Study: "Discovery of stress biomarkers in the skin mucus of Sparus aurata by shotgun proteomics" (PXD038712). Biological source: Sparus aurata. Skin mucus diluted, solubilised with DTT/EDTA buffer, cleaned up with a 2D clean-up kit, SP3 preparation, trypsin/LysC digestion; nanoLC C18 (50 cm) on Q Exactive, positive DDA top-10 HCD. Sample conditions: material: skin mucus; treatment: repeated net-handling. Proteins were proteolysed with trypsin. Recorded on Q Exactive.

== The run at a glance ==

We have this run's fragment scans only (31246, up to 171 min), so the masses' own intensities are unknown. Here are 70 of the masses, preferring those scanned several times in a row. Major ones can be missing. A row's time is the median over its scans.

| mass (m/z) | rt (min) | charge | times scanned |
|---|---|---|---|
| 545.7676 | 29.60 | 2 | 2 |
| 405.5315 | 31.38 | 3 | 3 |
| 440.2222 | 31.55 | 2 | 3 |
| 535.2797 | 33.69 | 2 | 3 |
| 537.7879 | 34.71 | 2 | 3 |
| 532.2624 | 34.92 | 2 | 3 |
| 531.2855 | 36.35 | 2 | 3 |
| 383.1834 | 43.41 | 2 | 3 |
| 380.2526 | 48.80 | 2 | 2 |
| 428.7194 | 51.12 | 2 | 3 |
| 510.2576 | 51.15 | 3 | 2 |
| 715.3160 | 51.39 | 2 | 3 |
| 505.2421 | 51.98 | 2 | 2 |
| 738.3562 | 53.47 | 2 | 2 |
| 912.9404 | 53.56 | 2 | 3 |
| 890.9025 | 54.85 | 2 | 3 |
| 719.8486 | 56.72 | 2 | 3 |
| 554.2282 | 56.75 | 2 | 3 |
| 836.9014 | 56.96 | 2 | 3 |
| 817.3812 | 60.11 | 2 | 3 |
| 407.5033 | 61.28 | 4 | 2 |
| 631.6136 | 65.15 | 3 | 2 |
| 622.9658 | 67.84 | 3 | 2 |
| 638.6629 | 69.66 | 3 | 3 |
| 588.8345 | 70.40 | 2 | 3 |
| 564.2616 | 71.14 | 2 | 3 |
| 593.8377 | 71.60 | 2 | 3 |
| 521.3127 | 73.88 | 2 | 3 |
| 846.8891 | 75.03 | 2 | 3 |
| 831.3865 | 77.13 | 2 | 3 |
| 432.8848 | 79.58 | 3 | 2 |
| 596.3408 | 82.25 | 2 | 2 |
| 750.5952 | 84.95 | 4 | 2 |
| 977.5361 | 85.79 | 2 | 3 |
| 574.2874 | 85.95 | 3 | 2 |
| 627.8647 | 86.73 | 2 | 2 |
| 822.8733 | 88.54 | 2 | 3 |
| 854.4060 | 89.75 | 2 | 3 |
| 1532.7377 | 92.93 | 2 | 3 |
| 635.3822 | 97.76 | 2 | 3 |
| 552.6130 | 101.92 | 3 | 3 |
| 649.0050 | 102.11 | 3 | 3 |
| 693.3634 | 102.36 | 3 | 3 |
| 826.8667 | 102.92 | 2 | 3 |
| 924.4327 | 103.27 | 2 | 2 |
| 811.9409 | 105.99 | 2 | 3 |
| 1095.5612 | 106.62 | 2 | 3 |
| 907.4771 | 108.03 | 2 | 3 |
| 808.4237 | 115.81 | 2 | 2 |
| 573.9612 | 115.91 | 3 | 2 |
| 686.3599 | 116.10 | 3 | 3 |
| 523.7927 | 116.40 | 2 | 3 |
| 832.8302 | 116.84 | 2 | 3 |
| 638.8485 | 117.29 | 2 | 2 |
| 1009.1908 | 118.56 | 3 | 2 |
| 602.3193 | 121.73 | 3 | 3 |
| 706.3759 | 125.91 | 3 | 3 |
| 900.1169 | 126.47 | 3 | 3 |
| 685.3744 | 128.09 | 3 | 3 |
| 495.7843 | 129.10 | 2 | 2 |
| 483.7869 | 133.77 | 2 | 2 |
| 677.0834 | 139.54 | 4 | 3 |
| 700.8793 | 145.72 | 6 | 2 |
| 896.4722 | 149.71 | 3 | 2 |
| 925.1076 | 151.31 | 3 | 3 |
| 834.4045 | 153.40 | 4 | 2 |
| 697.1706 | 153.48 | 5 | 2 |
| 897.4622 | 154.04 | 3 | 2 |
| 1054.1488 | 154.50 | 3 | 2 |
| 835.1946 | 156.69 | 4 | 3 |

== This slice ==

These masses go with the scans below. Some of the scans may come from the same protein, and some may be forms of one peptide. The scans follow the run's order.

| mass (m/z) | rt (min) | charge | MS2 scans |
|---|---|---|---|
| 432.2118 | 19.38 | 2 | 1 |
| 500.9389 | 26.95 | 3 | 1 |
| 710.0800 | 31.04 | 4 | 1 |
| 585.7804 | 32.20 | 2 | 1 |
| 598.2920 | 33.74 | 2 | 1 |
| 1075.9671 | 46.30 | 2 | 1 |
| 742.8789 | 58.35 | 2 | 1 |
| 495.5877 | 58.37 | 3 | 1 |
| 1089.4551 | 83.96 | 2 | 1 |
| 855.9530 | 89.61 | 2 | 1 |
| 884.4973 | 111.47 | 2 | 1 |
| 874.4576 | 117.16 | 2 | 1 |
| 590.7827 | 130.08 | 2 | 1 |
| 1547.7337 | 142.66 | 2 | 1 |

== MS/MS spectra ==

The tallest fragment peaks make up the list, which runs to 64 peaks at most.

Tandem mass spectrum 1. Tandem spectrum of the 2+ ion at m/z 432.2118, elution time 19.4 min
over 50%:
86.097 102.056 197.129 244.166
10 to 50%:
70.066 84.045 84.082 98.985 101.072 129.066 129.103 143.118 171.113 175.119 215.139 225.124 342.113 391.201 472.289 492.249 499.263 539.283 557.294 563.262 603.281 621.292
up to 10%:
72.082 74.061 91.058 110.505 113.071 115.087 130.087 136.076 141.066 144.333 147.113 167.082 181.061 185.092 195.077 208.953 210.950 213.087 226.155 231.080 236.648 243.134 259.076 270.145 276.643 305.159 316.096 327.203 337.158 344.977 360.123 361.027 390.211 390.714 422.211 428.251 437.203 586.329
Matched peaks: 147.113 -> y1 | 244.166 -> y2 | 391.201 -> y3 | 492.249 -> y4 | 621.292 -> y5 | 243.134 -> b2 | 129.103 -> y1-18 | 130.087 -> y1-17 | 226.155 -> y2-18 | 327.203 -> y3-64 | 428.251 -> y4-64 | 557.294 -> y5-64 | 603.281 -> y5-18 | 225.124 -> b2-18 | 102.056 -> a1 | 215.139 -> a2 | 70.066 -> immonium P | 74.061 -> immonium T | 84.045 -> immonium E-18 | 84.082 -> immonium K-17 | 86.097 -> immonium L/I
Assignment: ELETM[Oxidation]PK (prob. 99%)
From: Cortactin (CTTN, A0A671XRS5)

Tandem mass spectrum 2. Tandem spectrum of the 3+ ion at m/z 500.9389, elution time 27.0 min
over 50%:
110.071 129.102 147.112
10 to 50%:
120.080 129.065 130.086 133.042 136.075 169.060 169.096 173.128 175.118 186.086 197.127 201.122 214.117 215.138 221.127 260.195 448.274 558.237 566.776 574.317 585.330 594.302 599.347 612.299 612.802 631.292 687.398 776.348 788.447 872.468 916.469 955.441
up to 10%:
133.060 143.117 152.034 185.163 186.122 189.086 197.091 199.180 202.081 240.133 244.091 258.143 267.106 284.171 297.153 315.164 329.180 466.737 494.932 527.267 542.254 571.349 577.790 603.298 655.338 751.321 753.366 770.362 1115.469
Matched peaks: 147.112 -> y1 | 260.195 -> y2 | 448.274 -> y4 | 585.330 -> y5 | 599.347 -> b5 | 916.469 -> b8 | 527.267 -> b9^2+ | 577.790 -> b10^2+ | 129.102 -> y1-18 | 130.086 -> y1-17 | 612.299 -> b11-18^2+ | 494.932 -> parent-18^3+ | 110.071 -> immonium H | 612.802 -> b11-18^2+ iso1
Assignment: LRETVSTEHTSLK (prob. 99%)
From: Cortactin (CTTN, A0A671XRS5)

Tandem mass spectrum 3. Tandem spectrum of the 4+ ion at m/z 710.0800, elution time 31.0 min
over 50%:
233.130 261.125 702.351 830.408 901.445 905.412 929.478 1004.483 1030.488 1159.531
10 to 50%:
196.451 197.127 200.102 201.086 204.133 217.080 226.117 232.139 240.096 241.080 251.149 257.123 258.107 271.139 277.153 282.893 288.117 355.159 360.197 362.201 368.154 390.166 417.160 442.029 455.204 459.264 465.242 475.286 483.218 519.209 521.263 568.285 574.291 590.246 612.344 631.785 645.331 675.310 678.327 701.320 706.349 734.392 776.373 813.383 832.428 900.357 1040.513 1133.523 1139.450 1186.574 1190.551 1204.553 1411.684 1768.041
Matched peaks: 362.201 -> y3 | 475.286 -> y4 | 612.344 -> y5 | 832.428 -> y7 | 929.478 -> y8 | 465.242 -> y8^2+ | 1186.574 -> y10 | 1411.684 -> y12 | 706.349 -> y12^2+ | 271.139 -> b3 | 1040.513 -> y9-17
Assignment: AAQQQENYNHNQPQEQPGYHIQSK (prob. 90%)
From: Serine/threonine-protein kinase 3 (STK3, A0A671TVJ7)

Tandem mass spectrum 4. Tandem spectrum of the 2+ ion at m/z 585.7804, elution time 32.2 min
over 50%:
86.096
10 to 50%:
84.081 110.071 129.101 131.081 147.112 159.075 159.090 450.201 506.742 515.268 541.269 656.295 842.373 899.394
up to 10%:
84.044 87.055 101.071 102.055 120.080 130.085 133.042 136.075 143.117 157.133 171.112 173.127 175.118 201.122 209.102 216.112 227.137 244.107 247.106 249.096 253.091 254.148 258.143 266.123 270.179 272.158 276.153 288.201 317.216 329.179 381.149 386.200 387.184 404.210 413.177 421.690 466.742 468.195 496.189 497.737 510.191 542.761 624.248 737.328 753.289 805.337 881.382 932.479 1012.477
Matched peaks: 147.112 -> y1 | 276.153 -> y2 | 404.210 -> y3 | 541.269 -> y4 | 656.295 -> y5 | 842.373 -> y6 | 421.690 -> y6^2+ | 899.394 -> y7 | 450.201 -> y7^2+ | 1012.477 -> y8 | 506.742 -> y8^2+ | 159.075 -> b2 | 272.158 -> b3 | 329.179 -> b4 | 129.101 -> y1-18 | 130.085 -> y1-17 | 258.143 -> y2-18 | 386.200 -> y3-18 | 387.184 -> y3-17 | 413.177 -> y6-17^2+ | 881.382 -> y7-18 | 497.737 -> y8-18^2+ | 254.148 -> b3-18 | 131.081 -> a2 | 143.117 -> int LG-28 | 171.112 -> int LG | 216.112 -> int GW-28 | 244.107 -> int GW | 253.091 -> int DH | 266.123 -> int HQ | 381.149 -> int DHQ | 496.189 -> int GWDH | 510.191 -> int DHQE | 84.044 -> immonium E-18 | 84.081 -> immonium K-17 | 86.096 -> immonium L/I | 101.071 -> immonium Q | 102.055 -> immonium E | 110.071 -> immonium H | 159.090 -> immonium W
Assignment: SALGWDHQEK (prob. 99%)
From: Cortactin (CTTN, A0A671XRS5)

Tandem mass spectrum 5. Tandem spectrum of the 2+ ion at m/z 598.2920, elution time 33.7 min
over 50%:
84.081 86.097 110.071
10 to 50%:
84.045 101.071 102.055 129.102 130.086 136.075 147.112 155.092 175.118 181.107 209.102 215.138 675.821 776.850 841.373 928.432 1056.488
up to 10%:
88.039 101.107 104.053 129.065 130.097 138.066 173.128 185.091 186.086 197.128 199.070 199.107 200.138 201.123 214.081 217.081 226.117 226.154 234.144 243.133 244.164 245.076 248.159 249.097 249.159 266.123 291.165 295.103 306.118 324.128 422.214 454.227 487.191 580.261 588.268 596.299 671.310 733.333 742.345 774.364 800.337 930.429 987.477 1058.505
Matched peaks: 147.112 -> y1 | 234.144 -> y2 | 291.165 -> y3 | 454.227 -> y4 | 596.299 -> y6 | 987.477 -> y9 | 1058.505 -> y10 | 209.102 -> b2 | 324.128 -> b3 | 487.191 -> b4 | 671.310 -> b6 | 742.345 -> b7 | 129.102 -> y1-18 | 130.086 -> y1-17 | 306.118 -> b3-18 | 181.107 -> a2 | 84.081 -> immonium K-17 | 86.097 -> immonium L/I | 88.039 -> immonium D | 101.107 -> immonium K | 110.071 -> immonium H | 136.075 -> immonium Y
Assignment: HADYIAAYGSK (prob. 99%)
From: Geranylgeranyl transferase type-2 subunit beta (RABGGTB, A0A671WIG0)

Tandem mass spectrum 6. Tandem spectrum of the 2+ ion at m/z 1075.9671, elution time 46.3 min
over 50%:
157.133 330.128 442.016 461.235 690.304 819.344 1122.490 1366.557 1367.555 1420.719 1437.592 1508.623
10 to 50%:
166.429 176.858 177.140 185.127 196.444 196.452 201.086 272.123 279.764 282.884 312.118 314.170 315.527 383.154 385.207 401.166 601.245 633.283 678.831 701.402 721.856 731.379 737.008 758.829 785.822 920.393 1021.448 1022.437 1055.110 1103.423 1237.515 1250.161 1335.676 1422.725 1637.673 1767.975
Matched peaks: 461.235 -> y4 | 633.283 -> y6 | 690.304 -> y7 | 819.344 -> y8 | 920.393 -> y9 | 1021.448 -> y10 | 1122.490 -> y11 | 1237.515 -> y12 | 1366.557 -> y13 | 1437.592 -> y14 | 1508.623 -> y15 | 1637.673 -> y16 | 185.127 -> b2 | 314.170 -> b3 | 385.207 -> b4 | 157.133 -> a2 | 201.086 -> int EA | 272.123 -> int EAA | 312.118 -> int EAE-18 | 330.128 -> int EAE | 401.166 -> int AEEA | 1367.555 -> y13 iso1
Assignment: ALEAEEAAEDTTTEGGDGEQK (prob. 99%)
From: Calmodulin regulated spectrin-associated protein 1b (CAMSAP1, A0A671XZ09)

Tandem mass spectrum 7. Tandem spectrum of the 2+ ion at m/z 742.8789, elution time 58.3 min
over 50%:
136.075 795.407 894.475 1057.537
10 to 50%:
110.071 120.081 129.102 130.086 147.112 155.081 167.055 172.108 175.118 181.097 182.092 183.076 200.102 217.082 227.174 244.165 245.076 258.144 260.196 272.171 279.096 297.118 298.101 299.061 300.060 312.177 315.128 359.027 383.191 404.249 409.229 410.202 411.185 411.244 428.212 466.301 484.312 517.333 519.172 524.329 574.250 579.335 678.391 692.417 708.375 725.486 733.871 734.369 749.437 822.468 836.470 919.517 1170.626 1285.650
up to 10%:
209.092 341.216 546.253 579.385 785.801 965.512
Matched peaks: 175.118 -> y1 | 272.171 -> y2 | 409.229 -> y3 | 579.335 -> y5 | 708.375 -> y6 | 795.407 -> y7 | 894.475 -> y8 | 1057.537 -> y9 | 1170.626 -> y10 | 1285.650 -> y11 | 200.102 -> b2 | 315.128 -> b3 | 428.212 -> b4 | 182.092 -> b2-18 | 183.076 -> b2-17 | 297.118 -> b3-18 | 298.101 -> b3-17 | 410.202 -> b4-18 | 411.185 -> b4-17 | 574.250 -> b5-17 | 172.108 -> a2 | 733.871 -> parent-18^2+ | 734.369 -> parent-17^2+ | 217.082 -> int SE | 110.071 -> immonium H | 136.075 -> immonium Y
Assignment: QADLYVSEGLHPR (prob. 99%)
From: Chaperonin containing TCP1, subunit 6A (zeta 1) (CCT6B, A0A671X5C7)

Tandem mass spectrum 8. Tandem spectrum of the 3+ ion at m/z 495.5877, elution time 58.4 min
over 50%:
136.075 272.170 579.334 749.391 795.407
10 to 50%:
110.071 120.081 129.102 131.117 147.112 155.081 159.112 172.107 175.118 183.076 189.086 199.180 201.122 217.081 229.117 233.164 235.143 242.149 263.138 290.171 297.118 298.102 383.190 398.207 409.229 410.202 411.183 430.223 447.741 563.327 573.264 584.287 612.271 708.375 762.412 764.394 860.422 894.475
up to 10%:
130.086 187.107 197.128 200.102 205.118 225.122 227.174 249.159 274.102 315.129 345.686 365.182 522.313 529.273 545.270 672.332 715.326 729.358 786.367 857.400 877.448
The same neutral mass as scan 7, at another charge and at about the same time. Shared peaks include that scan's b3, y1, y2, y3, y5, y6, y7 and y8.
Matched peaks: 175.118 -> y1 | 272.170 -> y2 | 409.229 -> y3 | 205.118 -> y3^2+ | 522.313 -> y4 | 579.334 -> y5 | 290.171 -> y5^2+ | 708.375 -> y6 | 795.407 -> y7 | 398.207 -> y7^2+ | 894.475 -> y8 | 447.741 -> y8^2+ | 529.273 -> y9^2+ | 200.102 -> b2 | 315.129 -> b3 | 345.686 -> y6-18^2+ | 877.448 -> y8-17 | 183.076 -> b2-17 | 297.118 -> b3-18 | 298.102 -> b3-17 | 410.202 -> b4-18 | 411.183 -> b4-17 | 573.264 -> b5-18 | 672.332 -> b6-18 | 172.107 -> a2 | 159.112 -> int VS-28 | 187.107 -> int VS | 189.086 -> int SE-28 | 201.122 -> int DL-28 | 217.081 -> int SE | 229.117 -> int DL | 235.143 -> int YV-28 | 263.138 -> int YV | 274.102 -> int SEG | 110.071 -> immonium H | 136.075 -> immonium Y
Assignment: QADLYVSEGLHPR (prob. 99%)
From: Chaperonin containing TCP1, subunit 6A (zeta 1) (CCT6B, A0A671X5C7)

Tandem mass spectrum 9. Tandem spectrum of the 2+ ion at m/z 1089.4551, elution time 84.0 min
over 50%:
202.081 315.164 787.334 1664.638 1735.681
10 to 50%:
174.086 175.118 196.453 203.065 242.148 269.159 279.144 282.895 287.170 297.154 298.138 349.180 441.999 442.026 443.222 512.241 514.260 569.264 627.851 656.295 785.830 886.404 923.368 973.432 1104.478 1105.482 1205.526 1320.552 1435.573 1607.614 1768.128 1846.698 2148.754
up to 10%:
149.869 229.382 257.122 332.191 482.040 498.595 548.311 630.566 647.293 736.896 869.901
Matched peaks: 175.118 -> y1 | 349.180 -> y3 | 512.241 -> y4 | 569.264 -> y5 | 656.295 -> y6 | 787.334 -> y7 | 886.404 -> y8 | 973.432 -> y9 | 1104.478 -> y10 | 1205.526 -> y11 | 1320.552 -> y12 | 1435.573 -> y13 | 1607.614 -> y15 | 1664.638 -> y16 | 1735.681 -> y17 | 202.081 -> b2 | 315.164 -> b3 | 443.222 -> b4 | 514.260 -> b5 | 1846.698 -> y18-17 | 923.368 -> y18-18^2+ | 297.154 -> b3-18 | 298.138 -> b3-17 | 174.086 -> a2 | 287.170 -> a3 | 242.148 -> int LQ | 257.122 -> int QAG | 1105.482 -> y10 iso1
Assignment: NSLQAGGDDDTMSVMSGYSSR (prob. 99%)
From: Cohesin subunit SA (STAG2, A0A671YXC6)

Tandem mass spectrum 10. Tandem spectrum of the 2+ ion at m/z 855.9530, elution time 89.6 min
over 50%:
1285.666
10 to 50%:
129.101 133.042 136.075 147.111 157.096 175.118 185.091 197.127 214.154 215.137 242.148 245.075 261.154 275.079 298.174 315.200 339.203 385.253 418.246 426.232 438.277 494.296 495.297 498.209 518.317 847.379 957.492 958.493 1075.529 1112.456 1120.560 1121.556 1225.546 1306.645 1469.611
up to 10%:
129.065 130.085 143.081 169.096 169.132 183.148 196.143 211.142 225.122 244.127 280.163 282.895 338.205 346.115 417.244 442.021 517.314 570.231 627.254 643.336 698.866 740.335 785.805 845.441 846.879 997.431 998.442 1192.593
Matched peaks: 175.118 -> y1 | 845.441 -> y7 | 1075.529 -> y9 | 1285.666 -> y11 | 643.336 -> y11^2+ | 185.091 -> b2 | 298.174 -> b3 | 426.232 -> b4 | 280.163 -> b3-18 | 157.096 -> a2 | 339.203 -> int PLQ
Assignment: SPLQPLTEAETQQLR (prob. 90%)
From: 4-hydroxy-2-oxoglutarate aldolase, mitochondrial (HOGA1, A0A671WT36)

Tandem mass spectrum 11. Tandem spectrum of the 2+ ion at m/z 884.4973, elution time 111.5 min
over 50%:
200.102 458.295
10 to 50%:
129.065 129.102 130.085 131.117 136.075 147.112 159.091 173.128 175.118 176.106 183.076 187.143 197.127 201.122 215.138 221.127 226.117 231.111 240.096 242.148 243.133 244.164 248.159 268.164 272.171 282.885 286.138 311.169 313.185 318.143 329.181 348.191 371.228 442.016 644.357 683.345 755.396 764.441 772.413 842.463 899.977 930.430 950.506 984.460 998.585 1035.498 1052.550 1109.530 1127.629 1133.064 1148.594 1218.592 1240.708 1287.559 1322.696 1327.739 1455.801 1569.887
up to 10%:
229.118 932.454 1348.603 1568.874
Matched peaks: 147.112 -> y1 | 248.159 -> y2 | 458.295 -> y4 | 644.357 -> y6 | 772.413 -> y7 | 998.585 -> y9 | 1127.629 -> y10 | 1240.708 -> y11 | 1327.739 -> y12 | 1455.801 -> y13 | 1568.874 -> y14 | 200.102 -> b2 | 313.185 -> b3 | 129.102 -> y1-18 | 130.085 -> y1-17 | 755.396 -> y7-17 | 183.076 -> b2-17 | 173.128 -> int SL-28 | 187.143 -> int LT-28 | 197.127 -> int LT-18 | 201.122 -> int SL | 215.138 -> int LT | 242.148 -> int QL | 243.133 -> int LE | 311.169 -> int LQS-18 | 329.181 -> int LQS | 1569.887 -> y14 iso1
Assignment: AQLQSLELIQGEPLTK (prob. 99%)
From: Ankyrin repeat and KH domain containing 1 (ANKHD1, A0A671UQ83)

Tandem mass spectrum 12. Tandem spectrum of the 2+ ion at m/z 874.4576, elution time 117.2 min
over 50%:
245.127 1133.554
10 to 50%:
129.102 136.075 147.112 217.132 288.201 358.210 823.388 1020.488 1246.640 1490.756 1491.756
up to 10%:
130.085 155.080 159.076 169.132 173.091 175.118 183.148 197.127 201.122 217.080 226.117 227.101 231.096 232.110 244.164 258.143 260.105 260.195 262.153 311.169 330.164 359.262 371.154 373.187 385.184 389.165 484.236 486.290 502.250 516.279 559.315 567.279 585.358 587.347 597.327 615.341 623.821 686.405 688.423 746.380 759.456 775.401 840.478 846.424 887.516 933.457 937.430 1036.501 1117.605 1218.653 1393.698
Matched peaks: 175.118 -> y1 | 288.201 -> y2 | 559.315 -> y5 | 846.424 -> y8 | 933.457 -> y9 | 1020.488 -> y10 | 173.091 -> b2 | 389.165 -> b4 | 502.250 -> b5 | 155.080 -> b2-18 | 371.154 -> b4-18 | 484.236 -> b5-18 | 597.327 -> b6-18 | 330.164 -> int SEL
Assignment: TASELLLSSATDGVDLR (prob. 99%)
From: Ankyrin repeat and KH domain containing 1 (ANKHD1, A0A671UQ83)

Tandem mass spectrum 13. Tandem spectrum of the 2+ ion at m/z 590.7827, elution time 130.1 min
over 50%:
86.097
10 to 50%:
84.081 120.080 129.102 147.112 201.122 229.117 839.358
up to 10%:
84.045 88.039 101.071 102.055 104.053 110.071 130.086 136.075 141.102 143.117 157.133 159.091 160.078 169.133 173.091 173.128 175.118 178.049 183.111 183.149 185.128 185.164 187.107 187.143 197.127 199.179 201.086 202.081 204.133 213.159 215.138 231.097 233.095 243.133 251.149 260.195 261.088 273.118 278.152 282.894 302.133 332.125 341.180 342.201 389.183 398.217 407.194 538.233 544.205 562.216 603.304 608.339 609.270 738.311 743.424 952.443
Matched peaks: 147.112 -> y1 | 278.152 -> y2 | 407.194 -> y3 | 538.233 -> y4 | 609.270 -> y5 | 738.311 -> y6 | 839.358 -> y7 | 952.443 -> y8 | 229.117 -> b2 | 342.201 -> b3 | 129.102 -> y1-18 | 130.086 -> y1-17 | 389.183 -> y3-18 | 88.039 -> a1 | 201.122 -> a2 | 173.091 -> int EA-28 | 187.143 -> int IT-28 | 197.127 -> int IT-18 | 201.086 -> int EA | 215.138 -> int IT | 231.097 -> int TE | 233.095 -> int ME-28 | 261.088 -> int ME | 302.133 -> int TEA | 332.125 -> int EAM | 84.045 -> immonium E-18 | 84.081 -> immonium K-17 | 86.097 -> immonium L/I | 102.055 -> immonium E | 104.053 -> immonium M
Assignment: DLITEAMEMK (prob. 99%)
From: Serine/threonine-protein kinase 3 (STK3, A0A671TVJ7)

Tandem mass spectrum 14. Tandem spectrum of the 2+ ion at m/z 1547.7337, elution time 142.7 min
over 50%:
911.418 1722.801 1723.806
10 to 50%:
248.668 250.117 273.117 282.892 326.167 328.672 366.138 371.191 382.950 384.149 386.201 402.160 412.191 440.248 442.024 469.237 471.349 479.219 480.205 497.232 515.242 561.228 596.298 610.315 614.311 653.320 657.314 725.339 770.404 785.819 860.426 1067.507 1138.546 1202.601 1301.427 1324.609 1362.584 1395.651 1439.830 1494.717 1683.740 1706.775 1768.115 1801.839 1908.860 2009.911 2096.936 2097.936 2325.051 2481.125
Matched peaks: 610.315 -> y5 | 725.339 -> y6 | 911.418 -> y7 | 1067.507 -> y9 | 1138.546 -> y10 | 1324.609 -> y12 | 1395.651 -> y13 | 1494.717 -> y14 | 1722.801 -> y16 | 1908.860 -> y18 | 2009.911 -> y19 | 2096.936 -> y20 | 2325.051 -> y22 | 2481.125 -> y24 | 402.160 -> b4 | 515.242 -> b5 | 614.311 -> b6 | 770.404 -> b8 | 384.149 -> b4-18 | 497.232 -> b5-18 | 596.298 -> b6-18 | 653.320 -> b7-18 | 273.117 -> int SGQ | 371.191 -> int VGVD | 386.201 -> int SGQL | 1723.806 -> y16 iso1 | 2097.936 -> y20 iso1
Assignment: ESGQLVGVDLSTGEPMVAGEAGVWDNYSVK (prob. 99%)
From: Chaperonin containing TCP1, subunit 6A (zeta 1) (CCT6B, A0A671X5C7)

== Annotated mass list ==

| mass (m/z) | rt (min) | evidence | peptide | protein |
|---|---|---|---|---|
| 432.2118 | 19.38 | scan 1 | ELETM[Oxidation]PK | CTTN |
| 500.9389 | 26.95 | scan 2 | LRETVSTEHTSLK | CTTN |
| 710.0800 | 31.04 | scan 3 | AAQQQENYNHNQPQEQPGYHIQSK | STK3 |
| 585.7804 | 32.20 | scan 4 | SALGWDHQEK | CTTN |
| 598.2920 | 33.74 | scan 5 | HADYIAAYGSK | RABGGTB |
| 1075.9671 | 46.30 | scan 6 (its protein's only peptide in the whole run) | ALEAEEAAEDTTTEGGDGEQK | CAMSAP1 (rests on one peptide) |
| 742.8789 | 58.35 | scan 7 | QADLYVSEGLHPR | CCT6B |
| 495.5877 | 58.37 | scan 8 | QADLYVSEGLHPR | CCT6B |
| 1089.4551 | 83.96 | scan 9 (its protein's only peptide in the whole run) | NSLQAGGDDDTMSVMSGYSSR | STAG2 (rests on one peptide) |
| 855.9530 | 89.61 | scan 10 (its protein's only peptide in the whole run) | SPLQPLTEAETQQLR | HOGA1 (rests on one peptide) |
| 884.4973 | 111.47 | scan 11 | AQLQSLELIQGEPLTK | ANKHD1 |
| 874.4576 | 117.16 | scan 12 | TASELLLSSATDGVDLR | ANKHD1 |
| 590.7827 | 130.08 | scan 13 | DLITEAMEMK | STK3 |
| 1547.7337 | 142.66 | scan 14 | ESGQLVGVDLSTGEPMVAGEAGVWDNYSVK | CCT6B |

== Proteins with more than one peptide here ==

- Scans 1, 2 and 4: 3 peptides of Cortactin (CTTN, A0A671XRS5). These scans cover residues 69-81, 84-90 and 257-266 of its 528 residues.
- Scans 3 and 13: 2 peptides of Serine/threonine-protein kinase 3 (STK3, A0A671TVJ7). These scans cover residues 388-397 and 508-531 of its 600 residues.
- Scans 7, 8 and 14: 2 peptides of Chaperonin containing TCP1, subunit 6A (zeta 1) (CCT6B, A0A671X5C7). These scans cover residues 118-130 and 485-514 of its 544 residues.
- Scans 11 and 12: 2 peptides of Ankyrin repeat and KH domain containing 1 (ANKHD1, A0A671UQ83). These scans cover residues 111-127 and 773-788 of its 2317 residues.